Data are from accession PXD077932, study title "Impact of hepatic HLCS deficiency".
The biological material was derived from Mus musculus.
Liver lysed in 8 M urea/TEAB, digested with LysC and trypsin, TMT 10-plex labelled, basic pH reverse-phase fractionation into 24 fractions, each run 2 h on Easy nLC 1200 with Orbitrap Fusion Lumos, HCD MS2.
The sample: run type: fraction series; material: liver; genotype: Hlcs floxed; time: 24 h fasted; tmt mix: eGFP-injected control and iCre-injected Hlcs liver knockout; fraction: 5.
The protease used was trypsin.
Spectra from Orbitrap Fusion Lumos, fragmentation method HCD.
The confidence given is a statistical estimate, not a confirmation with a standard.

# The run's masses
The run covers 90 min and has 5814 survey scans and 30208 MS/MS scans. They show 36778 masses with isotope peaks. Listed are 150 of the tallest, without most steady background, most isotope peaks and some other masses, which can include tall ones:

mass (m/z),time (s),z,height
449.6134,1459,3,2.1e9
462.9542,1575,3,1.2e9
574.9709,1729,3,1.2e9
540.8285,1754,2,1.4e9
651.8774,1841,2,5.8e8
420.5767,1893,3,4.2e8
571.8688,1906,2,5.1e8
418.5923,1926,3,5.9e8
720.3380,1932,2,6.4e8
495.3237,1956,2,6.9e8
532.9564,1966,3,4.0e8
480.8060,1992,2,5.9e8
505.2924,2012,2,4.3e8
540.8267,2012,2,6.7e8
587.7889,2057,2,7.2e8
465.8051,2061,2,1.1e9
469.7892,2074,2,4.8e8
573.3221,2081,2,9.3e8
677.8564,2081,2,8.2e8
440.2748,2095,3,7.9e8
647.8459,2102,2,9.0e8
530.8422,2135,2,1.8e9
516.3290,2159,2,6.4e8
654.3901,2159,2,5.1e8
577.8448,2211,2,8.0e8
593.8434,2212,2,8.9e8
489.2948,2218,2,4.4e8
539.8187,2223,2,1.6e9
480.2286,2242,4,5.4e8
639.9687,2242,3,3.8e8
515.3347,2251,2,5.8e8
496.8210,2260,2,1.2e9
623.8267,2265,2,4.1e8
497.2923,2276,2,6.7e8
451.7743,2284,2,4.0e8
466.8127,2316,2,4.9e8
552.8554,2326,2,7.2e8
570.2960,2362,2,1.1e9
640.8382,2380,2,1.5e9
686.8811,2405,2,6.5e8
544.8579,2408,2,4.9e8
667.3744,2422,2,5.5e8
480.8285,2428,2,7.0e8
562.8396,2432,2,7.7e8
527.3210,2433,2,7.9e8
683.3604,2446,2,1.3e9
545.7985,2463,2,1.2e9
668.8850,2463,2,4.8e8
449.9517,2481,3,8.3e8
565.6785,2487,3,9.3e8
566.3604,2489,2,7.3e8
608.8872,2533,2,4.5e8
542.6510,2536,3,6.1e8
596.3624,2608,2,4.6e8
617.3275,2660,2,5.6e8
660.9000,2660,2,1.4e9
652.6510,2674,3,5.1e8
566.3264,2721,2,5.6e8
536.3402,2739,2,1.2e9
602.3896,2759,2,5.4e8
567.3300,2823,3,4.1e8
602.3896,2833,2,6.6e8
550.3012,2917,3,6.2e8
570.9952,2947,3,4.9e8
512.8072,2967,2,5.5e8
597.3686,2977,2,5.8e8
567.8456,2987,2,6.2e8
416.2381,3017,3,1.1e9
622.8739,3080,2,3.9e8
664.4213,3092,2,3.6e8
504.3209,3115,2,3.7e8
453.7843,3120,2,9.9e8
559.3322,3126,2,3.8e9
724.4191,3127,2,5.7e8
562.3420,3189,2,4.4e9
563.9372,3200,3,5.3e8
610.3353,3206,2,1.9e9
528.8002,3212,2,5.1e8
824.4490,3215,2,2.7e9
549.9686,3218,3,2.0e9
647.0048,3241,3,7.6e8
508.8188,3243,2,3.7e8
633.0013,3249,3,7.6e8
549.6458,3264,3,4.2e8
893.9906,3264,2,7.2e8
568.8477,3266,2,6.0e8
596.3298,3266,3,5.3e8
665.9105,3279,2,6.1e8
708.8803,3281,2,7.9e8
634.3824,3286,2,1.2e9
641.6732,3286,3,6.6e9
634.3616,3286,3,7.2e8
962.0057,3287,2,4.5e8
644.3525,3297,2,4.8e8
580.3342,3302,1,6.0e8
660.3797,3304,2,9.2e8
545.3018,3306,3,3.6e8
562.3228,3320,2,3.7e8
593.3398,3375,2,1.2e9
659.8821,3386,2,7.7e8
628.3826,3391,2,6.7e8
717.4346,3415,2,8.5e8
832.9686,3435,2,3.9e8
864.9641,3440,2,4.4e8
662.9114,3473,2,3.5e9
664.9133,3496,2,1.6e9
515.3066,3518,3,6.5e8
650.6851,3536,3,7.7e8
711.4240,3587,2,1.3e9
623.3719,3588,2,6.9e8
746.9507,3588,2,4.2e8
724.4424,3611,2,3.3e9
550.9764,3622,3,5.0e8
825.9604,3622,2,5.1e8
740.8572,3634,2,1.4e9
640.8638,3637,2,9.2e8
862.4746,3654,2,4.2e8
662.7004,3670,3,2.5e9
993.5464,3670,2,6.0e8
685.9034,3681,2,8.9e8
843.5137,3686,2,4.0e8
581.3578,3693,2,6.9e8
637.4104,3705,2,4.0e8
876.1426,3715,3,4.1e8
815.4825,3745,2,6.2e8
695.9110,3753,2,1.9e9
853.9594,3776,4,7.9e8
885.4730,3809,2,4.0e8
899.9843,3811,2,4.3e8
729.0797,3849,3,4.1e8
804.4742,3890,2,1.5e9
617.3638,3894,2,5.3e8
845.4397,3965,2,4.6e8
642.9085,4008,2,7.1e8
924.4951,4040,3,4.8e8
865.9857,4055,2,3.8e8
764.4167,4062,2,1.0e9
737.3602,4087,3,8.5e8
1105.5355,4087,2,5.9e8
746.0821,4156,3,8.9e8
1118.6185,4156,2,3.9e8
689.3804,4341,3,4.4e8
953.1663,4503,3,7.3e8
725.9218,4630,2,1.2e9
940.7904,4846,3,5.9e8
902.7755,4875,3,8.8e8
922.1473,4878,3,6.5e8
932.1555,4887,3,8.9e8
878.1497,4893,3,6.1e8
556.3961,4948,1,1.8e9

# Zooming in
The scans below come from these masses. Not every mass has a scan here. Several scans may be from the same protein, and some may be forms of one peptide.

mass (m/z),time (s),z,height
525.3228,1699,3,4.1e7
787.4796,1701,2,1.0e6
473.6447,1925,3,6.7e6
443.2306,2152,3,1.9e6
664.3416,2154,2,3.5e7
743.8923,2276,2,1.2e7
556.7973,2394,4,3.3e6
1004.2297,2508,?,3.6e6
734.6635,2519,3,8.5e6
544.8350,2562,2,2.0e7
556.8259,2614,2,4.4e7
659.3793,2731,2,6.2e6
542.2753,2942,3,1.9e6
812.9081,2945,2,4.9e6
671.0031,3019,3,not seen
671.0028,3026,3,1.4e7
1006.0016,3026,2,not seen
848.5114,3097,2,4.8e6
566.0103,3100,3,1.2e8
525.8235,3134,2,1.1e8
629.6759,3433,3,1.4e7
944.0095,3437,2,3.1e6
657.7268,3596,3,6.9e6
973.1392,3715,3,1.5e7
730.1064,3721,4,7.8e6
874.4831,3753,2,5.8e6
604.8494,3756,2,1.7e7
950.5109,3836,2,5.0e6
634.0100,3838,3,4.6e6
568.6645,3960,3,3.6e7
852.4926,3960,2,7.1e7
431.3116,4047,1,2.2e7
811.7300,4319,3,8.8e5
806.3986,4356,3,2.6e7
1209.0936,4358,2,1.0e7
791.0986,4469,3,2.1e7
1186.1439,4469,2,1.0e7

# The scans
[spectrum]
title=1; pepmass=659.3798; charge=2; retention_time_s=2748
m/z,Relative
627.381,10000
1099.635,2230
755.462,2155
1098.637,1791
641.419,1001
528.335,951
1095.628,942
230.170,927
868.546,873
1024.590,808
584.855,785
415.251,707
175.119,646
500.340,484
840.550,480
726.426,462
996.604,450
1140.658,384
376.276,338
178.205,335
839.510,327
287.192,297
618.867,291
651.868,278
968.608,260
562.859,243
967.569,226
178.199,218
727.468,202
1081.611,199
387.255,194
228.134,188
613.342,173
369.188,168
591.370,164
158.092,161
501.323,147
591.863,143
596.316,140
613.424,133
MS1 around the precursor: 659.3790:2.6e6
Call: (+229.16)-GQILNIQM(+15.99)R
Conf.: secure
Protein: Lupus La protein homolog (Ssb, P32067)
Annotated peaks:
  175.119 y1
  287.192 b1
  415.251 b2
  528.335 b3
  641.419 b4
  755.462 b5
  868.546 b6
  996.604 b7
  158.092 y1-17
  613.342 y5-64
  726.426 y6-64
  839.510 y7-64
  967.569 y8-64
  387.255 a2
  500.340 a3
  613.424 a4
  727.468 a5
  840.550 a6
  968.608 a7
  627.381 p-64^2
  230.170 tag ion

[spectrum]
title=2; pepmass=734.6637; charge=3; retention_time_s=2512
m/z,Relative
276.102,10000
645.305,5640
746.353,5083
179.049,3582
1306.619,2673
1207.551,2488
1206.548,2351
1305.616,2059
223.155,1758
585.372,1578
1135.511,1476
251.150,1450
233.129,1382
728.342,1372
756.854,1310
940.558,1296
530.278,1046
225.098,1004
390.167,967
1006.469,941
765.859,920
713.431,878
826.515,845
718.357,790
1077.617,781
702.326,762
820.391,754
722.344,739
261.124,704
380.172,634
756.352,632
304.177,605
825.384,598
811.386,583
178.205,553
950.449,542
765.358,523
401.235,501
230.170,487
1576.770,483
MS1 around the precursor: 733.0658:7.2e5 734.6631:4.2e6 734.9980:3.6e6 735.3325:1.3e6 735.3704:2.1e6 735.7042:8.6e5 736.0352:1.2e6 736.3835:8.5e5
Call: (+229.16)-GNEDTPYEAVHSHPYPC(+57.02)
Conf.: secure
Protein: 3 beta-hydroxysteroid dehydrogenase type 7 (Hsd3b7, Q9EQC1)
Annotated peaks:
  179.049 y1
  276.102 y2
  401.235 b2
  530.278 b3
  645.305 b4
  746.353 b5
  1006.469 b7
  1135.511 b8
  1206.548 b9
  1305.616 b10
  765.358 b12^2
  728.342 b5-18
  756.352 b12-18^2
  718.357 a5
  225.098 internal-HS
  233.129 internal-PY-28
  261.124 internal-PY
  390.167 internal-PYE
  230.170 tag ion
  765.859 b12^2 isotope
  1207.551 b9 isotope
  1306.619 b10 isotope

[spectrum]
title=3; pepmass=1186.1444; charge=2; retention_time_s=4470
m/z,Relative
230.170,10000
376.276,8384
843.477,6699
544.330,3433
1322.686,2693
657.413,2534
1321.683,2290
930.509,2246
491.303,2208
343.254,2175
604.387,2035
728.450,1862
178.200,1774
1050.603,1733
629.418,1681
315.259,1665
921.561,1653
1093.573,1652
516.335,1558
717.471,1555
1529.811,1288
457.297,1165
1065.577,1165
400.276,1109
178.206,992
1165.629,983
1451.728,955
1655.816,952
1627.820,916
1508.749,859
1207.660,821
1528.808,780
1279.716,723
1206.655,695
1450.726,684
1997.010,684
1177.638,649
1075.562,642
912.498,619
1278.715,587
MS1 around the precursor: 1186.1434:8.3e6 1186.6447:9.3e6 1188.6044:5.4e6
Call: (+229.16)-LGGSLADSYLDEGFLLDK(+229.16)
Conf.: secure
Protein: T-complex protein 1 subunit beta (Cct2, P80314)
Annotated peaks:
  376.276 y1
  491.303 y2
  604.387 y3
  717.471 y4
  921.561 y6
  1050.603 y7
  1165.629 y8
  1278.715 y9
  1528.808 y11
  343.254 b1
  400.276 b2
  457.297 b3
  544.330 b4
  657.413 b5
  728.450 b6
  843.477 b7
  930.509 b8
  1093.573 b9
  1206.655 b10
  1321.683 b11
  1450.726 b12
  912.498 b8-18
  1075.562 b9-18
  315.259 a1
  516.335 a4
  629.418 a5
  1065.577 a9
  1177.638 p-17^2
  230.170 tag ion
  1207.660 b10 isotope
  1279.716 y9 isotope
  1322.686 b11 isotope
  1451.728 b12 isotope
  1529.811 y11 isotope

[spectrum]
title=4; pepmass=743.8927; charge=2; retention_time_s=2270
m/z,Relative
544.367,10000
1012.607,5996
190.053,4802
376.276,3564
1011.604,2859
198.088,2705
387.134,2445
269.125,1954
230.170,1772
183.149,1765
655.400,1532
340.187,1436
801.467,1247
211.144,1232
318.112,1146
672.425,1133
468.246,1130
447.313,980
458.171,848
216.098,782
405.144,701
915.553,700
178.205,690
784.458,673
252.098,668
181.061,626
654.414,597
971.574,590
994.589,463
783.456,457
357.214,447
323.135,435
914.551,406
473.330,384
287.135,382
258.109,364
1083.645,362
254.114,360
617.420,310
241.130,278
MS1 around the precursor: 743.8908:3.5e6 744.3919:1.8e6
Call: (+42.01)-M(+15.99)QSAPLEQPAK(+229.16)
Conf.: secure
Protein: Deoxynucleoside triphosphate triphosphohydrolase SAMHD1 (Samhd1, Q60710)
Annotated peaks:
  376.276 y1
  447.313 y2
  544.367 y3
  672.425 y4
  801.467 y5
  914.551 y6
  1011.604 y7
  190.053 b1
  318.112 b2
  405.144 b3
  654.414 y4-18
  655.400 y4-17
  783.456 y5-18
  254.114 b2-64
  387.134 b3-18
  458.171 b4-18
  183.149 internal-PL-28
  198.088 internal-QS-18
  211.144 internal-PL
  216.098 internal-QS
  258.109 internal-EQ
  269.125 internal-QSA-18
  287.135 internal-QSA
  340.187 internal-PLE
  468.246 internal-PLEQ
  230.170 tag ion

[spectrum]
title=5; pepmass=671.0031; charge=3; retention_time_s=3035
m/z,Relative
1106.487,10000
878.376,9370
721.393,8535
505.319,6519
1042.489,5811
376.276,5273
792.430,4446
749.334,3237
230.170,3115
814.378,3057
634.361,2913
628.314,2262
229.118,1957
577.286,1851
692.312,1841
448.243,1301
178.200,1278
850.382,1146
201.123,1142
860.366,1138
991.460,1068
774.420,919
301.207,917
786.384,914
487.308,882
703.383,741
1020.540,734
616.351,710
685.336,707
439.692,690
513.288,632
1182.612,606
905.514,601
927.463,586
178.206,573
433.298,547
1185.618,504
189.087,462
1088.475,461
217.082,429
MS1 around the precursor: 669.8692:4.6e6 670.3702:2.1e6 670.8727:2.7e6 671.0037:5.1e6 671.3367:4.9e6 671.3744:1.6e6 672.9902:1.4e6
Call: (+229.16)-AM(+15.99)EN(+0.98)GEIDLASEEK(+229.16)
Conf.: secure
Protein: Oxysterol-binding protein-related protein 1 (Osbpl1a, Q91XL9)
Annotated peaks:
  376.276 y1
  505.319 y2
  634.361 y3
  721.393 y4
  792.430 y5
  905.514 y6
  1020.540 y7
  301.207 b1
  448.243 b2
  577.286 b3
  692.312 b4
  749.334 b5
  878.376 b6
  991.460 b7
  1106.487 b8
  487.308 y2-18
  616.351 y3-18
  703.383 y4-18
  774.420 y5-18
  513.288 b3-64
  628.314 b4-64
  685.336 b5-64
  814.378 b6-64
  860.366 b6-18
  927.463 b7-64
  1042.489 b8-64
  1088.475 b8-18
  850.382 a6
  189.087 internal-SE-28
  201.123 internal-ID-28
  217.082 internal-SE
  229.118 internal-ID
  230.170 tag ion

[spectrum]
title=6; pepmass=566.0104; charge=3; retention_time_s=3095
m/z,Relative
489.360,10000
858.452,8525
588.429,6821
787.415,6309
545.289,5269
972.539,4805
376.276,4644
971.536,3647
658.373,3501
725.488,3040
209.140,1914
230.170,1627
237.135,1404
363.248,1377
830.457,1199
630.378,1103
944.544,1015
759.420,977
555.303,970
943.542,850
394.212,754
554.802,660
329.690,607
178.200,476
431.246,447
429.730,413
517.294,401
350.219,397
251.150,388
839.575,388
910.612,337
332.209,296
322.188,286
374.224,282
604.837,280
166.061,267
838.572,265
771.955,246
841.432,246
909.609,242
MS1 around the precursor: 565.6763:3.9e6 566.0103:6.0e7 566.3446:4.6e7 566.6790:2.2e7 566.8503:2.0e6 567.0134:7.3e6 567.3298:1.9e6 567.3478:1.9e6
Call: (+229.16)-GSGNLEAIHVIK(+229.16)
Conf.: secure
Protein: T-complex protein 1 subunit beta (Cct2, P80314)
Annotated peaks:
  376.276 y1
  489.360 y2
  588.429 y3
  725.488 y4
  363.248 y4^2
  838.572 y5
  909.609 y6
  374.224 b2
  431.246 b3
  545.289 b4
  658.373 b5
  787.415 b6
  858.452 b7
  971.536 b8
  554.802 b9^2
  841.432 b7-17
  517.294 a4
  630.378 a5
  759.420 a6
  830.457 a7
  943.542 a8
  209.140 internal-HV-28
  237.135 internal-HV
  251.150 internal-IH
  322.188 internal-AIH
  350.219 internal-IHV
  230.170 tag ion
  944.544 a8 isotope

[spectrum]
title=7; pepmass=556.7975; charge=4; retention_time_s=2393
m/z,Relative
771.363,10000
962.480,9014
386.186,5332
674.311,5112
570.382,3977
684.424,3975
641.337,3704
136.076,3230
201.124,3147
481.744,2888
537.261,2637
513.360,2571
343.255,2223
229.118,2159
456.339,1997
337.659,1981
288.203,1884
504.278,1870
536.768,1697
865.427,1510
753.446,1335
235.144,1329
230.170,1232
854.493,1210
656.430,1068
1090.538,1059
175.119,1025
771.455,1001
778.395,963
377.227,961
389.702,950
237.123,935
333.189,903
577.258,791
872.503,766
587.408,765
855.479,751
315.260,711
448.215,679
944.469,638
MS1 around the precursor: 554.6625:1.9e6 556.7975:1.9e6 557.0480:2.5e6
Call: (+229.16)-LLGGNSTYVQPSHHSEIR
Conf.: secure
Protein: sn-1-specific diacylglycerol lipase ABHD11 (Abhd11, Q8K4F5)
Annotated peaks:
  175.119 y1
  288.203 y2
  504.278 y4
  641.337 y5
  778.395 y6
  389.702 y6^2
  865.427 y7
  962.480 y8
  481.744 y8^2
  1090.538 y9
  343.255 b1
  456.339 b2
  513.360 b3
  570.382 b4
  684.424 b5
  771.455 b6
  872.503 b7
  944.469 y8-18
  536.768 y9-18^2
  537.261 y9-17^2
  753.446 b6-18
  854.493 b7-18
  855.479 b7-17
  315.260 a1
  656.430 a5
  136.076 imm. Y
  230.170 tag ion

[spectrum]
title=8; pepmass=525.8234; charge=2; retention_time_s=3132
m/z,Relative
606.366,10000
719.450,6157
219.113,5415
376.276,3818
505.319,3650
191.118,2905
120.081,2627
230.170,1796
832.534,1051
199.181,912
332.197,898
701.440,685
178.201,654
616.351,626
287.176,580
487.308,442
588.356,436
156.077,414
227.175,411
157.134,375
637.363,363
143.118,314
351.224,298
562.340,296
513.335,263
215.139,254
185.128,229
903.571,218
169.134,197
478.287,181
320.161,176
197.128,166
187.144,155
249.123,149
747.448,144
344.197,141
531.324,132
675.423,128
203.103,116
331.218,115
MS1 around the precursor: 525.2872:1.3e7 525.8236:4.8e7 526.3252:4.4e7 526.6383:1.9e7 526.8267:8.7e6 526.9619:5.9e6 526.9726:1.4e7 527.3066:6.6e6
Call: FAILTEK(+229.16)
Conf.: secure
Protein: Electron transfer flavoprotein-ubiquinone oxidoreductase, mitochondrial (Etfdh, Q921G7)
Annotated peaks:
  376.276 y1
  505.319 y2
  606.366 y3
  719.450 y4
  832.534 y5
  903.571 y6
  219.113 b2
  332.197 b3
  487.308 y2-18
  588.356 y3-18
  701.440 y4-18
  351.224 y4-18^2
  191.118 a2
  157.134 internal-AI-28
  185.128 internal-AI
  187.144 internal-LT-28
  197.128 internal-LT-18
  199.181 internal-IL-28
  215.139 internal-LT
  227.175 internal-IL
  120.081 imm. F
  230.170 tag ion

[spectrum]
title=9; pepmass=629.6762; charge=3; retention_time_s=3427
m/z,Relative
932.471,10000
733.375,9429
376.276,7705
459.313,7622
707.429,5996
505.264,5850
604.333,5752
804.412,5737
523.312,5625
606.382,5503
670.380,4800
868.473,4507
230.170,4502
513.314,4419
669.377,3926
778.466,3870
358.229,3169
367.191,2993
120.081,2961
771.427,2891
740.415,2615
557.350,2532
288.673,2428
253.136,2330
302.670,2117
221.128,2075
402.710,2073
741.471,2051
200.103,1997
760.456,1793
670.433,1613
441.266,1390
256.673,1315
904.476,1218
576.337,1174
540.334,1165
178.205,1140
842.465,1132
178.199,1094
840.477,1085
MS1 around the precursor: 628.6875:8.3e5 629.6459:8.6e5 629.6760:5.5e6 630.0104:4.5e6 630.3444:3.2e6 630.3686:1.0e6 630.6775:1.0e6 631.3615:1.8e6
Call: (+229.16)-QM(+15.99)VEAQLATFM(+15.99)K(+229.16)
Conf.: secure
Protein: Protein S100-A9 (S100a9, P31725)
Annotated peaks:
  376.276 y1
  523.312 y2
  670.380 y3
  771.427 y4
  842.465 y5
  358.229 b1
  505.264 b2
  604.333 b3
  733.375 b4
  804.412 b5
  932.471 b6
  459.313 y2-64
  606.382 y3-64
  707.429 y4-64
  778.466 y5-64
  441.266 b2-64
  540.334 b3-64
  669.377 b4-64
  740.415 b5-64
  868.473 b6-64
  576.337 a3
  904.476 a6
  200.103 internal-AQ
  120.081 imm. F
  230.170 tag ion

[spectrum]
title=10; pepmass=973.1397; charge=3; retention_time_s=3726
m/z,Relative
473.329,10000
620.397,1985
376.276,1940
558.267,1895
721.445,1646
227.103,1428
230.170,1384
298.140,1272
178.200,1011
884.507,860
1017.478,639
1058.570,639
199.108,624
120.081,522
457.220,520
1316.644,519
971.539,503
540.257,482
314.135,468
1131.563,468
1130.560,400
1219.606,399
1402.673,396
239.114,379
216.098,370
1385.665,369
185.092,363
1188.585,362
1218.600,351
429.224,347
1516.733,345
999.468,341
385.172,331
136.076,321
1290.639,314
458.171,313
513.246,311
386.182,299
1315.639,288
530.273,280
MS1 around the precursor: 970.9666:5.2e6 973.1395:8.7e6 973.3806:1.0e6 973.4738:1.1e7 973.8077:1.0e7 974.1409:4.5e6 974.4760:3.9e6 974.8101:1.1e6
Call: ATFHTPFSQLGQSPEAC(+57.02)SSYTFPK(+229.16)
Conf.: secure
Protein: Enoyl-CoA delta isomerase 2 (Eci2, Q9WUR2)
Annotated peaks:
  376.276 y1
  473.329 y2
  620.397 y3
  721.445 y4
  884.507 y5
  971.539 y6
  1058.570 y7
  1218.600 y8
  457.220 b4
  558.267 b5
  1017.478 b9
  1130.560 b10
  1315.639 b12
  1402.673 b13
  540.257 b5-18
  999.468 b9-18
  429.224 a4
  530.273 a5
  185.092 internal-SP
  199.108 internal-TP
  216.098 internal-SQ
  227.103 internal-PE
  239.114 internal-HT
  298.140 internal-PEA
  314.135 internal-SPE
  385.172 internal-SPEA
  386.182 internal-TFH
  458.171 internal-PEAC(+57.02)
  120.081 imm. F
  136.076 imm. Y
  230.170 tag ion
  1131.563 b10 isotope
  1219.606 y8 isotope

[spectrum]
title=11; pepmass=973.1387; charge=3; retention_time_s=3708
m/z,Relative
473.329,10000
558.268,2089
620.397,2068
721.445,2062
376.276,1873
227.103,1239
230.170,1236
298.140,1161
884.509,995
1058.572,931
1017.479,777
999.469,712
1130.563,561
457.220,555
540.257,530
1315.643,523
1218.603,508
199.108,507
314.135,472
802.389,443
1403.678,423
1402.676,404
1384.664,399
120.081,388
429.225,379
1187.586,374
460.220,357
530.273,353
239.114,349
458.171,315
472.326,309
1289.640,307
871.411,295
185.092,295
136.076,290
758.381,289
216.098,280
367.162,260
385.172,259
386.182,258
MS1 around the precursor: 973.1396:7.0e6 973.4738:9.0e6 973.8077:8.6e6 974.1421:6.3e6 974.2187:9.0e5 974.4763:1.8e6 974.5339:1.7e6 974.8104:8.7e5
The same precursor as scan 10 and at about the same time. Recurring here: that scan's b13, y1, y2, y3, y4, y5, y7 and y8.
Call: ATFHTPFSQLGQSPEAC(+57.02)SSYTFPK(+229.16)
Conf.: secure
Protein: Enoyl-CoA delta isomerase 2 (Eci2, Q9WUR2)
Annotated peaks:
  376.276 y1
  473.329 y2
  620.397 y3
  721.445 y4
  884.509 y5
  1058.572 y7
  1218.603 y8
  1289.640 y9
  457.220 b4
  558.268 b5
  802.389 b7
  1017.479 b9
  1130.563 b10
  1187.586 b11
  1315.643 b12
  1402.676 b13
  540.257 b5-18
  871.411 b8-18
  999.469 b9-18
  1384.664 b13-18
  429.225 a4
  530.273 a5
  185.092 internal-SP
  199.108 internal-TP
  216.098 internal-SQ
  227.103 internal-PE
  239.114 internal-HT
  298.140 internal-PEA
  314.135 internal-SPE
  385.172 internal-SPEA
  386.182 internal-TFH
  458.171 internal-PEAC(+57.02)
  460.220 internal-PFSQ
  120.081 imm. F
  136.076 imm. Y
  230.170 tag ion
  1403.678 b13 isotope

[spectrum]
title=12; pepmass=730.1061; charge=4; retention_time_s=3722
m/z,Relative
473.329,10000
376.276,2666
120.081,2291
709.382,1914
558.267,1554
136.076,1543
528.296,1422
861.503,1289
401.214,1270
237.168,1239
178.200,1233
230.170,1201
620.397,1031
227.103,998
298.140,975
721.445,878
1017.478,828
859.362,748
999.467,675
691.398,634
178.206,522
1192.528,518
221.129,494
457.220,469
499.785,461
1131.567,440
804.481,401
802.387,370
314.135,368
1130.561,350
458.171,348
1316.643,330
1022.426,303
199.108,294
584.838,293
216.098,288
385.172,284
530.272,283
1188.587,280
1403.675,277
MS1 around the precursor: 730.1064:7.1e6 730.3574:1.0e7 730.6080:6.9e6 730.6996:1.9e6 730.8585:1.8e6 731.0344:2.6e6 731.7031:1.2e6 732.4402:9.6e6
Same neutral mass as scan 11, in a different charge state and at about the same time. Recurring here: scan 11's b5, b7, b9, b10, y1, y2, y3 and y4.
Call: ATFHTPFSQLGQSPEAC(+57.02)SSYTFPK(+229.16)
Conf.: probable
Protein: Enoyl-CoA delta isomerase 2 (Eci2, Q9WUR2)
Annotated peaks:
  376.276 y1
  473.329 y2
  237.168 y2^2
  620.397 y3
  721.445 y4
  457.220 b4
  558.267 b5
  802.387 b7
  1017.478 b9
  1130.561 b10
  999.467 b9-18
  530.272 a5
  199.108 internal-TP
  216.098 internal-SQ
  227.103 internal-PE
  298.140 internal-PEA
  314.135 internal-SPE
  385.172 internal-SPEA
  458.171 internal-PEAC(+57.02)
  120.081 imm. F
  136.076 imm. Y
  230.170 tag ion
  1131.567 b10 isotope

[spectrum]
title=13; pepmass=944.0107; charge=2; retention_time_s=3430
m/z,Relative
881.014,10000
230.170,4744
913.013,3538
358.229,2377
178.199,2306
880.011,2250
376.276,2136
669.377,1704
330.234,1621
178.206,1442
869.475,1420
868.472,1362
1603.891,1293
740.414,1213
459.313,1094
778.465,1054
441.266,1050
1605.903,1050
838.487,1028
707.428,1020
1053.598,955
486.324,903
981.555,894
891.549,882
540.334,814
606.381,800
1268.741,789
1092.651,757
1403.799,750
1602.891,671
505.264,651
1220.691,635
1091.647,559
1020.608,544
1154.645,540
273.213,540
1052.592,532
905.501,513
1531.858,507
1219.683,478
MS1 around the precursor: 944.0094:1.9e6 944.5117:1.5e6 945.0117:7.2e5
The same neutral mass as scan 9, in a different charge state and at about the same time. Shared peaks include that scan's b1, b2 and y1.
Call: (+229.16)-QM(+15.99)VEAQLATFM(+15.99)K(+229.16)
Conf.: probable
Protein: Protein S100-A9 (S100a9, P31725)
Annotated peaks:
  376.276 y1
  1154.645 y8
  358.229 b1
  505.264 b2
  459.313 y2-64
  606.381 y3-64
  707.428 y4-64
  778.465 y5-64
  891.549 y6-64
  1219.683 y9-64
  441.266 b2-64
  540.334 b3-64
  669.377 b4-64
  740.414 b5-64
  868.472 b6-64
  981.555 b7-64
  1052.592 b8-64
  330.234 a1
  230.170 tag ion
  869.475 b6-64 isotope
  1220.691 y9-64 isotope

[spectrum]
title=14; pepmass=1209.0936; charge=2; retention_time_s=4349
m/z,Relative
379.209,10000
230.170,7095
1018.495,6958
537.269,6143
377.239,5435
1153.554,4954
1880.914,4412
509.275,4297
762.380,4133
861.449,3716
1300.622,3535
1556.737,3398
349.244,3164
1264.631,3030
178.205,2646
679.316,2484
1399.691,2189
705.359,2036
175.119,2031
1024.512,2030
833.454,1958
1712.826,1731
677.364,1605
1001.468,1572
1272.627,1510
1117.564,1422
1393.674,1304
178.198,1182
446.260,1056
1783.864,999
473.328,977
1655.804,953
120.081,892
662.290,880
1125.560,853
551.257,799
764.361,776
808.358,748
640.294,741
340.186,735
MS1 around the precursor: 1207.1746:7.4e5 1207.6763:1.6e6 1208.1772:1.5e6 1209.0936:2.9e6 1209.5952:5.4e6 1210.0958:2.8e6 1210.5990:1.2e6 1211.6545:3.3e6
Call: (+229.16)-FC(+57.02)PAGVYEFVPLEQGDGFR
Conf.: secure
Protein: Electron transfer flavoprotein-ubiquinone oxidoreductase, mitochondrial (Etfdh, Q921G7)
Annotated peaks:
  175.119 y1
  379.209 y3
  551.257 y5
  679.316 y6
  808.358 y7
  1018.495 y9
  1117.564 y10
  1264.631 y11
  1393.674 y12
  1556.737 y13
  1655.804 y14
  1712.826 y15
  1783.864 y16
  1880.914 y17
  377.239 b1
  537.269 b2
  705.359 b4
  762.380 b5
  861.449 b6
  1024.512 b7
  1153.554 b8
  1300.622 b9
  1399.691 b10
  662.290 y6-17
  1001.468 y9-17
  349.244 a1
  509.275 a2
  677.364 a4
  833.454 a6
  1125.560 a8
  1272.627 a9
  340.186 internal-PLE
  640.294 internal-PLEQGD
  120.081 imm. F
  230.170 tag ion

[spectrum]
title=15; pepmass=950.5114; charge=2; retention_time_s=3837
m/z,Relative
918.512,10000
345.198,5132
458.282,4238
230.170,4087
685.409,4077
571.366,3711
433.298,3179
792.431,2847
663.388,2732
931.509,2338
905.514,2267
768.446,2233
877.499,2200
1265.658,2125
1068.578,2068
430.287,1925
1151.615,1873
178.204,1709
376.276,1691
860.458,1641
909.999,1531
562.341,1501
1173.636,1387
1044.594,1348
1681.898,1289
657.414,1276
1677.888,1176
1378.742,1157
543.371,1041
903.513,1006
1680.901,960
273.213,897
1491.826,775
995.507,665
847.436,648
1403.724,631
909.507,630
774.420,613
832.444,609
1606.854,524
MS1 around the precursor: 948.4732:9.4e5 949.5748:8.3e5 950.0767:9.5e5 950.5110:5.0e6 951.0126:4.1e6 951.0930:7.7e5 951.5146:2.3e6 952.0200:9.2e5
Call: (+229.16)-DLLNM(+15.99)YIETEGK(+229.16)
Conf.: secure
Protein: Heat shock protein 105 kDa (Hsph1, Q61699)
Annotated peaks:
  376.276 y1
  433.298 y2
  562.341 y3
  663.388 y4
  792.431 y5
  905.514 y6
  1068.578 y7
  345.198 b1
  458.282 b2
  571.366 b3
  685.409 b4
  832.444 b5
  995.507 b6
  774.420 y5-18
  1151.615 y8-64
  1265.658 y9-64
  1378.742 y10-64
  1491.826 y11-64
  768.446 b5-64
  931.509 b6-64
  1044.594 b7-64
  1173.636 b8-64
  1403.724 b10-64
  430.287 a2
  543.371 a3
  657.414 a4
  918.512 p-64^2
  230.170 tag ion

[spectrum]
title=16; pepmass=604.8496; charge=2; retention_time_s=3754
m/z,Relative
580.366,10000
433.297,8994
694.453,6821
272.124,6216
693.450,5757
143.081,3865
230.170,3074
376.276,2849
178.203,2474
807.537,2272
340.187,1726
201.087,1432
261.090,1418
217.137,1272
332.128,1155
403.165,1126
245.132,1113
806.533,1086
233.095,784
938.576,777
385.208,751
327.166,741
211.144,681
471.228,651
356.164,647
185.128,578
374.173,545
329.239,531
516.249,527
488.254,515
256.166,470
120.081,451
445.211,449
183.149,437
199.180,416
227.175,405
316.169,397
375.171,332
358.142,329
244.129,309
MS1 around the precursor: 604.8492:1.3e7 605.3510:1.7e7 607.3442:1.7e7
Call: AAEMLLFGK(+229.16)
Conf.: secure
Protein: Enoyl-CoA delta isomerase 2 (Eci2, Q9WUR2) (or a close relative)
Annotated peaks:
  376.276 y1
  433.297 y2
  580.366 y3
  693.450 y4
  806.533 y5
  143.081 b2
  272.124 b3
  403.165 b4
  516.249 b5
  244.129 a3
  375.171 a4
  488.254 a5
  199.180 internal-LL-28
  201.087 internal-AE
  217.137 internal-ML-28
  227.175 internal-LL
  233.095 internal-EM-28
  245.132 internal-ML
  261.090 internal-EM
  332.128 internal-AEM
  356.164 internal-EML-18
  374.173 internal-EML
  445.211 internal-AEML
  120.081 imm. F
  230.170 tag ion

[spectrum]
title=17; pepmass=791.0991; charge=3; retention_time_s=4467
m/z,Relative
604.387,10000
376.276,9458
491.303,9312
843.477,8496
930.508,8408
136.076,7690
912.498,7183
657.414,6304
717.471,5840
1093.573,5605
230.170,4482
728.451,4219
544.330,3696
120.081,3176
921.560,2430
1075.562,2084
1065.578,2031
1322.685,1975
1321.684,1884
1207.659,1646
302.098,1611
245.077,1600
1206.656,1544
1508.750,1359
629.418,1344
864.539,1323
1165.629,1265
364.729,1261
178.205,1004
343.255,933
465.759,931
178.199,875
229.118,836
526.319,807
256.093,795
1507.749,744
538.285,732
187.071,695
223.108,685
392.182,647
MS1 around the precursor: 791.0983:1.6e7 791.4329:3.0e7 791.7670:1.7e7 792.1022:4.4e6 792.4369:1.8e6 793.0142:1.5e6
The same neutral mass as scan 3, in a different charge state and at about the same time. Shared peaks include that scan's b10, b11, y1, y2, y3, y4, y6 and y8.
Call: (+229.16)-LGGSLADSYLDEGFLLDK(+229.16)
Conf.: secure
Protein: T-complex protein 1 subunit beta (Cct2, P80314)
Annotated peaks:
  376.276 y1
  491.303 y2
  604.387 y3
  717.471 y4
  864.539 y5
  921.560 y6
  1165.629 y8
  343.255 b1
  544.330 b4
  657.414 b5
  728.451 b6
  843.477 b7
  930.508 b8
  1093.573 b9
  1206.656 b10
  1321.684 b11
  1507.749 b13
  526.319 b4-18
  912.498 b8-18
  1075.562 b9-18
  629.418 a5
  1065.578 a9
  187.071 internal-AD
  229.118 internal-LD
  245.077 internal-DE
  302.098 internal-DEG
  392.182 internal-YLD
  120.081 imm. F
  136.076 imm. Y
  230.170 tag ion
  1207.659 b10 isotope
  1322.685 b11 isotope
  1508.750 b13 isotope

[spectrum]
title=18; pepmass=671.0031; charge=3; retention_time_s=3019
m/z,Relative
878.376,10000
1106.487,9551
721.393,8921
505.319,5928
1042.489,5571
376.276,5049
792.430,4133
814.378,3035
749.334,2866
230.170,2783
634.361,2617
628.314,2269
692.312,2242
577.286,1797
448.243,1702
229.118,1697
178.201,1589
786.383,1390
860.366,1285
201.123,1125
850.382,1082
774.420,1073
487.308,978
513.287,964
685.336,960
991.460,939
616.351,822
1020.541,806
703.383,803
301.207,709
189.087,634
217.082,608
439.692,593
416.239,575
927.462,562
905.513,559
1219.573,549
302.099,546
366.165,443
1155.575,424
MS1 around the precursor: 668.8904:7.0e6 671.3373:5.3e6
The same precursor as scan 5 and at about the same time. Shared peaks include that scan's b8, y1, y2, y3, y4, y5, y6 and y7.
Call: (+229.16)-AM(+15.99)EN(+0.98)GEIDLASEEK(+229.16)
Conf.: secure
Protein: Oxysterol-binding protein-related protein 1 (Osbpl1a, Q91XL9)
Annotated peaks:
  376.276 y1
  505.319 y2
  634.361 y3
  721.393 y4
  792.430 y5
  905.513 y6
  1020.541 y7
  301.207 b1
  448.243 b2
  577.286 b3
  692.312 b4
  749.334 b5
  878.376 b6
  991.460 b7
  1106.487 b8
  1219.573 b9
  487.308 y2-18
  616.351 y3-18
  703.383 y4-18
  774.420 y5-18
  513.287 b3-64
  628.314 b4-64
  685.336 b5-64
  814.378 b6-64
  860.366 b6-18
  927.462 b7-64
  1042.489 b8-64
  1155.575 b9-64
  850.382 a6
  189.087 internal-SE-28
  201.123 internal-ID-28
  217.082 internal-SE
  229.118 internal-ID
  302.099 internal-EN(+0.98)G
  230.170 tag ion

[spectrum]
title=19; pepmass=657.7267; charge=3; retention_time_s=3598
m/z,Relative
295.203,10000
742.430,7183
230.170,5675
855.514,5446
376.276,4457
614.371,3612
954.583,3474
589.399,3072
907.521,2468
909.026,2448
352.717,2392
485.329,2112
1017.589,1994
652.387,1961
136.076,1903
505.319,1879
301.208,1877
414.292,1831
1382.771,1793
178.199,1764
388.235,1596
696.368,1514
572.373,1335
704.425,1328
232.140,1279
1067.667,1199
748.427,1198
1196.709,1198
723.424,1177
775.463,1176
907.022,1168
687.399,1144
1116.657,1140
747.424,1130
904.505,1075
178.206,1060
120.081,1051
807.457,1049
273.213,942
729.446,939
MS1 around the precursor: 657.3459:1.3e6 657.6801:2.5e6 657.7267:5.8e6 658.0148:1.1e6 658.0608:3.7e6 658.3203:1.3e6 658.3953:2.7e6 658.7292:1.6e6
Call: (+229.16)-ALAEQLVLEAN(+0.98)GRK(+229.16)
Conf.: secure
Protein: 3 beta-hydroxysteroid dehydrogenase type 7 (Hsd3b7, Q9EQC1)
Annotated peaks:
  376.276 y1
  589.399 y3
  295.203 y3^2
  704.425 y4
  352.717 y4^2
  775.463 y5
  388.235 y5^2
  904.505 y6
  1017.589 y7
  1116.657 y8
  301.208 b1
  414.292 b2
  485.329 b3
  614.371 b4
  742.430 b5
  855.514 b6
  954.583 b7
  1067.667 b8
  1196.709 b9
  1382.771 b11
  572.373 y3-17
  687.399 y4-17
  273.213 a1
  230.170 tag ion

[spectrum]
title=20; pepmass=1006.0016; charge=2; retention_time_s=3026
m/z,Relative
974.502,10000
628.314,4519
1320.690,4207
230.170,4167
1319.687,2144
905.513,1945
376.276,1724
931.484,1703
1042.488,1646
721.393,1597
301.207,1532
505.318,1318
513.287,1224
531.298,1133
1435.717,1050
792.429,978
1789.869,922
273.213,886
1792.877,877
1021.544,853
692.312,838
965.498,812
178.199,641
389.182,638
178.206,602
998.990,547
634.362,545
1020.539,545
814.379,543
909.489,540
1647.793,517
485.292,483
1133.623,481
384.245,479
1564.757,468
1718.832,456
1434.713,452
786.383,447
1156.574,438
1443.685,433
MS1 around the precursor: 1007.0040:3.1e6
Same neutral mass as scan 5, in a different charge state and at about the same time. Recurring here: scan 5's b4, y1, y2, y3, y4, y5, y6 and y7.
Call: (+229.16)-AM(+15.99)EN(+0.98)GEIDLASEEK(+229.16)
Conf.: secure
Protein: Oxysterol-binding protein-related protein 1 (Osbpl1a, Q91XL9)
Annotated peaks:
  376.276 y1
  505.318 y2
  634.362 y3
  721.393 y4
  792.429 y5
  905.513 y6
  1020.539 y7
  1133.623 y8
  1319.687 y10
  1434.713 y11
  301.207 b1
  692.312 b4
  384.245 b2-64
  513.287 b3-64
  628.314 b4-64
  814.379 b6-64
  1042.488 b8-64
  273.213 a1
  230.170 tag ion

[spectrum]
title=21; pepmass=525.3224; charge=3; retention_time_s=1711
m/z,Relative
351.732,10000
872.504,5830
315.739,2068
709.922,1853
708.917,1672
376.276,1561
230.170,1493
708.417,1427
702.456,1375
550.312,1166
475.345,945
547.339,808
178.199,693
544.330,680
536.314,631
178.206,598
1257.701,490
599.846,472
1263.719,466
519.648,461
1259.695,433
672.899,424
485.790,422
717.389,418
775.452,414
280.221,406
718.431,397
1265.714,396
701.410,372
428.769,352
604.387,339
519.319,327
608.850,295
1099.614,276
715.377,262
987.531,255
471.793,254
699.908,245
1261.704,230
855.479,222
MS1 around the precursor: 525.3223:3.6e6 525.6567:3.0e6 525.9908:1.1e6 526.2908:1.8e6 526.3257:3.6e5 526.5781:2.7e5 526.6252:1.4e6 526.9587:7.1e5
Call: (+229.16)-K(+229.16)DPGNEVK(+229.16)
Conf.: secure
Protein: Enoyl-CoA delta isomerase 2 (Eci2, Q9WUR2)
Annotated peaks:
  376.276 y1
  475.345 y2
  604.387 y3
  718.431 y4
  775.452 y5
  872.504 y6
  987.531 y7
  702.456 b2
  351.732 b2^2
  428.769 b4^2
  485.790 b5^2
  1099.614 b6
  550.312 b6^2
  599.846 b7^2
  701.410 y4-17
  855.479 y6-17
  519.319 p-18^3
  519.648 p-17^3
  230.170 tag ion

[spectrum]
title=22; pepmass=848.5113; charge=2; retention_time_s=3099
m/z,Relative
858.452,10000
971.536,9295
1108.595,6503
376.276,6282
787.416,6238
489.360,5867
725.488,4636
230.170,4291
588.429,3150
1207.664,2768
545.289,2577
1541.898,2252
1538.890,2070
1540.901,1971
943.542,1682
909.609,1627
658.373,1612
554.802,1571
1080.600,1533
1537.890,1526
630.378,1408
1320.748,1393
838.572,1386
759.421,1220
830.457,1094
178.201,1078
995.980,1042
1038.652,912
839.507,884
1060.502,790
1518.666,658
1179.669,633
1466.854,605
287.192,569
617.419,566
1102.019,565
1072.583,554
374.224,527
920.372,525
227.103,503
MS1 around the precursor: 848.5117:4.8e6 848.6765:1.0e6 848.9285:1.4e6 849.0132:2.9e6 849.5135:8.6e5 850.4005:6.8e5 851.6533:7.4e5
Same neutral mass as scan 6, in a different charge state and at about the same time. Shared peaks include scan 6's b8, b9^2, y1, y2, y3, y4, y5 and y6.
Call: (+229.16)-GSGNLEAIHVIK(+229.16)
Conf.: secure
Protein: T-complex protein 1 subunit beta (Cct2, P80314)
Annotated peaks:
  376.276 y1
  489.360 y2
  588.429 y3
  725.488 y4
  838.572 y5
  909.609 y6
  1038.652 y7
  287.192 b1
  374.224 b2
  545.289 b4
  658.373 b5
  787.416 b6
  858.452 b7
  971.536 b8
  1108.595 b9
  554.802 b9^2
  1207.664 b10
  1320.748 b11
  630.378 a5
  759.421 a6
  830.457 a7
  943.542 a8
  1080.600 a9
  1179.669 a10
  839.507 p-18^2
  230.170 tag ion

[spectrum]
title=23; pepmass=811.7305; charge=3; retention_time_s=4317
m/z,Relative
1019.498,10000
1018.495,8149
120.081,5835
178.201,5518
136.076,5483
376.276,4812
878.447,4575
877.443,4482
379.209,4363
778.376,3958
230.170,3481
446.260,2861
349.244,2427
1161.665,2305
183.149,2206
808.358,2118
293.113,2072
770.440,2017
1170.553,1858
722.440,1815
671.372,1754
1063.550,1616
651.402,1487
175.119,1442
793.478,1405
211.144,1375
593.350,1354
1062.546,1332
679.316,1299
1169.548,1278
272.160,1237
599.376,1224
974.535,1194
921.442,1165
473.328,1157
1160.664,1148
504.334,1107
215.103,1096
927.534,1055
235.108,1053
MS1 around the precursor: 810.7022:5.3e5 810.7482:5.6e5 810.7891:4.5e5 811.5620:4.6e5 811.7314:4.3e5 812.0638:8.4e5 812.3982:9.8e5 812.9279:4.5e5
Relative to scan 14, this peptide measures about 16.00 Da heavier. Shared peaks include that scan's y1, y3, y6, y7 and y9. Shifted by that mass: that scan's b5 to 778.376, b6 to 877.443, b8 to 1169.548.
Call: (+229.16)-FC(+57.02)P(+15.99)AGVYEFVPLEQGDGFR
Conf.: favoured
Protein: Electron transfer flavoprotein-ubiquinone oxidoreductase, mitochondrial (Etfdh, Q921G7), if the peptide is right
Annotated peaks:
  175.119 y1
  379.209 y3
  679.316 y6
  808.358 y7
  921.442 y8
  1018.495 y9
  778.376 b5
  877.443 b6
  1169.548 b8
  349.244 a1
  120.081 imm. F
  136.076 imm. Y
  230.170 tag ion
  878.447 b6 isotope
  1019.498 y9 isotope

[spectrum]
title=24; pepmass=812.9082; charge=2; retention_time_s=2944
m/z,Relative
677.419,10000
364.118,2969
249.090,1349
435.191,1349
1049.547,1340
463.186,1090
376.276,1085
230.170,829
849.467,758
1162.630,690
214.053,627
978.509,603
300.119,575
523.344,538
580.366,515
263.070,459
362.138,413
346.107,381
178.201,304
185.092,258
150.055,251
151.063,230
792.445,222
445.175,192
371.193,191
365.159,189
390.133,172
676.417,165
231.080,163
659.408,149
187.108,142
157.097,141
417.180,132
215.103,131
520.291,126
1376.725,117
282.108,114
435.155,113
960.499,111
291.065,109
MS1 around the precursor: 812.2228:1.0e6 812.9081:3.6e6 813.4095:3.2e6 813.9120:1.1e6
Call: TM(+15.99)DVIAEGDPGFK(+229.16)
Conf.: secure
Protein: Protein FAM114A2 (Fam114a2, Q8VE88)
Annotated peaks:
  376.276 y1
  523.344 y2
  580.366 y3
  677.419 y4
  792.445 y5
  849.467 y6
  978.509 y7
  1049.547 y8
  1162.630 y9
  1376.725 y11
  249.090 b2
  364.118 b3
  463.186 b4
  659.408 y4-18
  960.499 y7-18
  185.092 b2-64
  231.080 b2-18
  300.119 b3-64
  346.107 b3-18
  445.175 b4-18
  435.191 a4
  187.108 internal-DV-28
  215.103 internal-DV
  263.070 internal-M(+15.99)D
  362.138 internal-M(+15.99)DV
  371.193 internal-IAEG
  417.180 internal-DPGF
  230.170 tag ion

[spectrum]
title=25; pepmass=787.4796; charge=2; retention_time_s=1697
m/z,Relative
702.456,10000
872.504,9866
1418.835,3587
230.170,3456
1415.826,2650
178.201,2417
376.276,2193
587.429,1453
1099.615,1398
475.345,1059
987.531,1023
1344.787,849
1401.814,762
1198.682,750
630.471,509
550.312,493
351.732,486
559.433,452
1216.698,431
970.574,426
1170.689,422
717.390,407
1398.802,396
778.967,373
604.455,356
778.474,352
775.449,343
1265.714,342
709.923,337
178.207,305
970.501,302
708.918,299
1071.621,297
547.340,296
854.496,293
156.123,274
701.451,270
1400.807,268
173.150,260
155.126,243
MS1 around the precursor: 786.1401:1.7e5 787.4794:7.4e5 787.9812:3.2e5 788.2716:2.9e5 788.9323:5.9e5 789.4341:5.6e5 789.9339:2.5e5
The same neutral mass as scan 21, in a different charge state and at about the same time. Recurring here: that scan's b2, b6, b6^2, y1, y2, y5, y6 and y7.
Call: (+229.16)-K(+229.16)DPGNEVK(+229.16)
Conf.: secure
Protein: Enoyl-CoA delta isomerase 2 (Eci2, Q9WUR2)
Annotated peaks:
  376.276 y1
  475.345 y2
  775.449 y5
  872.504 y6
  987.531 y7
  587.429 b1
  702.456 b2
  970.574 b5
  1099.615 b6
  550.312 b6^2
  1198.682 b7
  854.496 y6-18
  970.501 y7-17
  559.433 a1
  1071.621 a6
  1170.689 a7
  778.474 p-18^2
  778.967 p-17^2
  230.170 tag ion

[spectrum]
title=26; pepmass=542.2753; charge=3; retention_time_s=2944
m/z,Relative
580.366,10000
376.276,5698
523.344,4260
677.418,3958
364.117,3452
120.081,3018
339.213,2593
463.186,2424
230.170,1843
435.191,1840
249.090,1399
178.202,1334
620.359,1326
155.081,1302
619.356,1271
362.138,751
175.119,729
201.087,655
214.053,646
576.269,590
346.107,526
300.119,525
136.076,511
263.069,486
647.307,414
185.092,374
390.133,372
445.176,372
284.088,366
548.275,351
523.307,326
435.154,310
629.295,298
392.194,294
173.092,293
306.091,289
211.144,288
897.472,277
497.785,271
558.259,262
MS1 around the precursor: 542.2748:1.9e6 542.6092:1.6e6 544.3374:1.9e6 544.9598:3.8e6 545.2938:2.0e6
Same neutral mass as scan 24, in a different charge state and at about the same time. Shared peaks include that scan's b2, b3, b4, y1, y2, y3 and y4.
Call: TM(+15.99)DVIAEGDPGFK(+229.16)
Conf.: secure
Protein: Protein FAM114A2 (Fam114a2, Q8VE88)
Annotated peaks:
  376.276 y1
  523.344 y2
  580.366 y3
  677.418 y4
  339.213 y4^2
  249.090 b2
  364.117 b3
  463.186 b4
  576.269 b5
  647.307 b6
  185.092 b2-64
  300.119 b3-64
  346.107 b3-18
  445.176 b4-18
  558.259 b5-18
  629.295 b6-18
  435.191 a4
  548.275 a5
  155.081 internal-PG
  173.092 internal-AE-28
  201.087 internal-AE
  263.069 internal-M(+15.99)D
  362.138 internal-M(+15.99)DV
  120.081 imm. F
  230.170 tag ion

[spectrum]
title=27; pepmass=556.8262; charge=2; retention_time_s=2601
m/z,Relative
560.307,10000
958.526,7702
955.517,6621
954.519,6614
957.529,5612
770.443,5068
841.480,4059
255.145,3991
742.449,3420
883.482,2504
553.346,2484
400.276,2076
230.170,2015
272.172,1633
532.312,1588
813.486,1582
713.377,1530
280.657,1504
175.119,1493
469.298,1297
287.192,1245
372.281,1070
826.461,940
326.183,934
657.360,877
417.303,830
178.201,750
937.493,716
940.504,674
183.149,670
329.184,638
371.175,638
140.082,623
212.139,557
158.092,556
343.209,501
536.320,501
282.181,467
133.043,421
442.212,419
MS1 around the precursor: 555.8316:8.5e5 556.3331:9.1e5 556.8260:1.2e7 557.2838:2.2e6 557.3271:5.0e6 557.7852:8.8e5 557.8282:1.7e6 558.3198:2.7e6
Call: (+229.16)-GLC(+57.02)PLAPR
Conf.: secure
Protein: Aspartate dehydrogenase domain-containing protein (Aspdh, Q9DCQ2)
Annotated peaks:
  175.119 y1
  272.172 y2
  343.209 y3
  553.346 y5
  713.377 y6
  826.461 y7
  287.192 b1
  400.276 b2
  560.307 b3
  657.360 b4
  770.443 b5
  841.480 b6
  158.092 y1-17
  255.145 y2-17
  326.183 y3-17
  536.320 y5-17
  372.281 a2
  532.312 a3
  742.449 a5
  813.486 a6
  282.181 internal-PLA
  371.175 internal-LC(+57.02)P
  442.212 internal-C(+57.02)PLA
  133.043 imm. C(cam)
  230.170 tag ion

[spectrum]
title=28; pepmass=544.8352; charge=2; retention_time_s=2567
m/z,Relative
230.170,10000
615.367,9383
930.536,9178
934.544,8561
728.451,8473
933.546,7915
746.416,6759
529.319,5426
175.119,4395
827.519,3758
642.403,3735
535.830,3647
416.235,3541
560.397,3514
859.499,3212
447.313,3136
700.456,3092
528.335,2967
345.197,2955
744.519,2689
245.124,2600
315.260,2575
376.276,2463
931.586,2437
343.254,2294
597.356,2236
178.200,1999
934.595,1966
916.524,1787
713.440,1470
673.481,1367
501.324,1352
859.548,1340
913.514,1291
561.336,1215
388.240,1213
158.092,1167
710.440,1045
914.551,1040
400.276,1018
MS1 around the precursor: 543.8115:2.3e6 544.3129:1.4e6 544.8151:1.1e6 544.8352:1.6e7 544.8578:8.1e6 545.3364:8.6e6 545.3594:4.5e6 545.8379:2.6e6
Call: (+229.16)-LGQSLVSR
Conf.: secure
Protein: Aspartate dehydrogenase domain-containing protein (Aspdh, Q9DCQ2)
Annotated peaks:
  175.119 y1
  561.336 y5
  345.197 y6^2
  746.416 y7
  343.254 b1
  400.276 b2
  528.335 b3
  615.367 b4
  728.451 b5
  827.519 b6
  914.551 b7
  158.092 y1-17
  245.124 y2-17
  597.356 b4-18
  710.440 b5-18
  315.260 a1
  700.456 a5
  535.830 p-18^2
  230.170 tag ion

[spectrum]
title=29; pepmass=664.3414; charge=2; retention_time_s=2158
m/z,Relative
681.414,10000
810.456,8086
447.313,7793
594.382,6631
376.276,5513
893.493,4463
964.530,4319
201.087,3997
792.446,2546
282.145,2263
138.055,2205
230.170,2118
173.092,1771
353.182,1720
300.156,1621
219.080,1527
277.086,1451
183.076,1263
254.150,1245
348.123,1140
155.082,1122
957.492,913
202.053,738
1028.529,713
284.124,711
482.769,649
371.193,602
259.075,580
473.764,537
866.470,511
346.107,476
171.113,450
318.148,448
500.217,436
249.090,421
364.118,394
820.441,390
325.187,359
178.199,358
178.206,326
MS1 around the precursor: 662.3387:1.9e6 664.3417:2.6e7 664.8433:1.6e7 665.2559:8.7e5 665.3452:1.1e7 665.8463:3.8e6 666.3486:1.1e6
Call: EAVAM(+15.99)ESFAK(+229.16)
Conf.: secure
Protein: T-complex protein 1 subunit beta (Cct2, P80314)
Annotated peaks:
  376.276 y1
  447.313 y2
  594.382 y3
  681.414 y4
  810.456 y5
  957.492 y6
  1028.529 y7
  201.087 b2
  300.156 b3
  371.193 b4
  792.446 y5-18
  893.493 y6-64
  964.530 y7-64
  183.076 b2-18
  282.145 b3-18
  353.182 b4-18
  500.217 b5-18
  173.092 a2
  171.113 internal-AV
  219.080 internal-AM(+15.99)
  249.090 internal-M(+15.99)E-28
  259.075 internal-M(+15.99)E-18
  277.086 internal-M(+15.99)E
  318.148 internal-VAM(+15.99)
  346.107 internal-M(+15.99)ES-18
  348.123 internal-AM(+15.99)E
  364.118 internal-M(+15.99)ES
  230.170 tag ion

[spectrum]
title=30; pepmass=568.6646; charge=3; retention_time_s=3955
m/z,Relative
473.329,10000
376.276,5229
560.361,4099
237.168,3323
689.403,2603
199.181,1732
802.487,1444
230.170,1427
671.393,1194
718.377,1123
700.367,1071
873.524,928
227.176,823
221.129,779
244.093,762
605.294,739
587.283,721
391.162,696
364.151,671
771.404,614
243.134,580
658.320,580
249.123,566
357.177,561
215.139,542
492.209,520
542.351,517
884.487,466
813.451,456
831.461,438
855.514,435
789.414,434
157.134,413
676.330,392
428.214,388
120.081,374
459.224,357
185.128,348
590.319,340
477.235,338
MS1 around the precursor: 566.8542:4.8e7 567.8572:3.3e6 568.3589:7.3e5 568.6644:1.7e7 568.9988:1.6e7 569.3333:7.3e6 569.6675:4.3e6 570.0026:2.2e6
Call: ILTFDQLALESPK(+229.16)
Conf.: secure
Protein: Large ribosomal subunit protein eL18 (Rpl18, P35980)
Annotated peaks:
  376.276 y1
  473.329 y2
  237.168 y2^2
  560.361 y3
  689.403 y4
  802.487 y5
  873.524 y6
  227.176 b2
  590.319 b5
  718.377 b6
  831.461 b7
  542.351 y3-18
  671.393 y4-18
  855.514 y6-18
  700.367 b6-18
  813.451 b7-18
  884.487 b8-18
  199.181 a2
  157.134 internal-LA-28
  185.128 internal-LA
  215.139 internal-LT
  221.129 internal-TF-28
  243.134 internal-LE
  244.093 internal-DQ
  249.123 internal-TF
  357.177 internal-DQL
  364.151 internal-TFD
  391.162 internal-FDQ
  428.214 internal-DQLA
  477.235 internal-LTFD
  492.209 internal-TFDQ
  120.081 imm. F
  230.170 tag ion

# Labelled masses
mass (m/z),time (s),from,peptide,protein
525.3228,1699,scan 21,(+229.16)-K(+229.16)DPGNEVK(+229.16),Eci2
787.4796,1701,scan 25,(+229.16)-K(+229.16)DPGNEVK(+229.16),Eci2
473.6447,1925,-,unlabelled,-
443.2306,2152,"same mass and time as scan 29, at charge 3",EAVAM(+15.99)ESFAK(+229.16),Cct2
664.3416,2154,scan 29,EAVAM(+15.99)ESFAK(+229.16),Cct2
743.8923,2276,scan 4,(+42.01)-M(+15.99)QSAPLEQPAK(+229.16),Samhd1
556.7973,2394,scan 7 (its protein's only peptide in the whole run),(+229.16)-LLGGNSTYVQPSHHSEIR,Abhd11 (rests on one peptide)
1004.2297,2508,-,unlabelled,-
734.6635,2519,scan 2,(+229.16)-GNEDTPYEAVHSHPYPC(+57.02),Hsd3b7
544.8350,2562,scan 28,(+229.16)-LGQSLVSR,Aspdh
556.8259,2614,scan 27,(+229.16)-GLC(+57.02)PLAPR,Aspdh
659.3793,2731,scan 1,(+229.16)-GQILNIQM(+15.99)R,Ssb
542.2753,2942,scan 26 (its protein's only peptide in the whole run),TM(+15.99)DVIAEGDPGFK(+229.16),Fam114a2 (rests on one peptide)
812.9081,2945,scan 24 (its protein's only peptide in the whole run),TM(+15.99)DVIAEGDPGFK(+229.16),Fam114a2 (rests on one peptide)
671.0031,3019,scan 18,(+229.16)-AM(+15.99)EN(+0.98)GEIDLASEEK(+229.16),Osbpl1a
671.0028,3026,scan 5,(+229.16)-AM(+15.99)EN(+0.98)GEIDLASEEK(+229.16),Osbpl1a
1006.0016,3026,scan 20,(+229.16)-AM(+15.99)EN(+0.98)GEIDLASEEK(+229.16),Osbpl1a
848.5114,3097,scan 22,(+229.16)-GSGNLEAIHVIK(+229.16),Cct2
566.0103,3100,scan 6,(+229.16)-GSGNLEAIHVIK(+229.16),Cct2
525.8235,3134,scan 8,FAILTEK(+229.16),Etfdh
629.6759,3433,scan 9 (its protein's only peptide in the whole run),(+229.16)-QM(+15.99)VEAQLATFM(+15.99)K(+229.16),S100a9 (rests on one peptide)
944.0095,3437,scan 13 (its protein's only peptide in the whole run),(+229.16)-QM(+15.99)VEAQLATFM(+15.99)K(+229.16),S100a9 (rests on one peptide)
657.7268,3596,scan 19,(+229.16)-ALAEQLVLEAN(+0.98)GRK(+229.16),Hsd3b7
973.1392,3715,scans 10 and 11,ATFHTPFSQLGQSPEAC(+57.02)SSYTFPK(+229.16),Eci2
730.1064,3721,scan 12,ATFHTPFSQLGQSPEAC(+57.02)SSYTFPK(+229.16),Eci2
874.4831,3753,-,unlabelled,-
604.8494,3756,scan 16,AAEMLLFGK(+229.16),Eci2 (or a close relative)
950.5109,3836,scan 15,(+229.16)-DLLNM(+15.99)YIETEGK(+229.16),Hsph1
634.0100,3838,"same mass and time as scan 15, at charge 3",(+229.16)-DLLNM(+15.99)YIETEGK(+229.16),Hsph1
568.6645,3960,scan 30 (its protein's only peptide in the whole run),ILTFDQLALESPK(+229.16),Rpl18 (rests on one peptide)
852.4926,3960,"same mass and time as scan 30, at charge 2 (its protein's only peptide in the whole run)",ILTFDQLALESPK(+229.16),Rpl18 (rests on one peptide)
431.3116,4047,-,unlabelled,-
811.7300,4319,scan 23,(+229.16)-FC(+57.02)P(+15.99)AGVYEFVPLEQGDGFR (uncertain),"Etfdh, if the peptide is right"
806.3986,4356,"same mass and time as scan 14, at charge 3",(+229.16)-FC(+57.02)PAGVYEFVPLEQGDGFR,Etfdh
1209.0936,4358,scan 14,(+229.16)-FC(+57.02)PAGVYEFVPLEQGDGFR,Etfdh
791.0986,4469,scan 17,(+229.16)-LGGSLADSYLDEGFLLDK(+229.16),Cct2
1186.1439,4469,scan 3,(+229.16)-LGGSLADSYLDEGFLLDK(+229.16),Cct2

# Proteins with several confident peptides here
- Scans 2 and 19: 2 peptides of 3 beta-hydroxysteroid dehydrogenase type 7 (Hsd3b7, Q9EQC1). These scans cover residues 145-161 and 164-177 of its 369 residues.
- Scans 3, 6, 17, 22 and 29: 3 peptides of T-complex protein 1 subunit beta (Cct2, P80314). These scans cover residues 192-203, 205-222 and 432-441 of its 535 residues.
- Scans 8 and 14: 2 peptides of Electron transfer flavoprotein-ubiquinone oxidoreductase, mitochondrial (Etfdh, Q921G7). These scans cover residues 146-152 and 559-577 of its 616 residues. Scan 23 may belong here too.
- Scans 10, 11, 12, 16, 21 and 25: 3 peptides of Enoyl-CoA delta isomerase 2 (Eci2, Q9WUR2). These scans cover residues 53-60, 263-286 and 293-301 of its 391 residues. 1 of the peptides could also come from a close relative.
- Scans 27 and 28: 2 peptides of Aspartate dehydrogenase domain-containing protein (Aspdh, Q9DCQ2). These scans cover residues 21-28 and 186-193 of its 287 residues.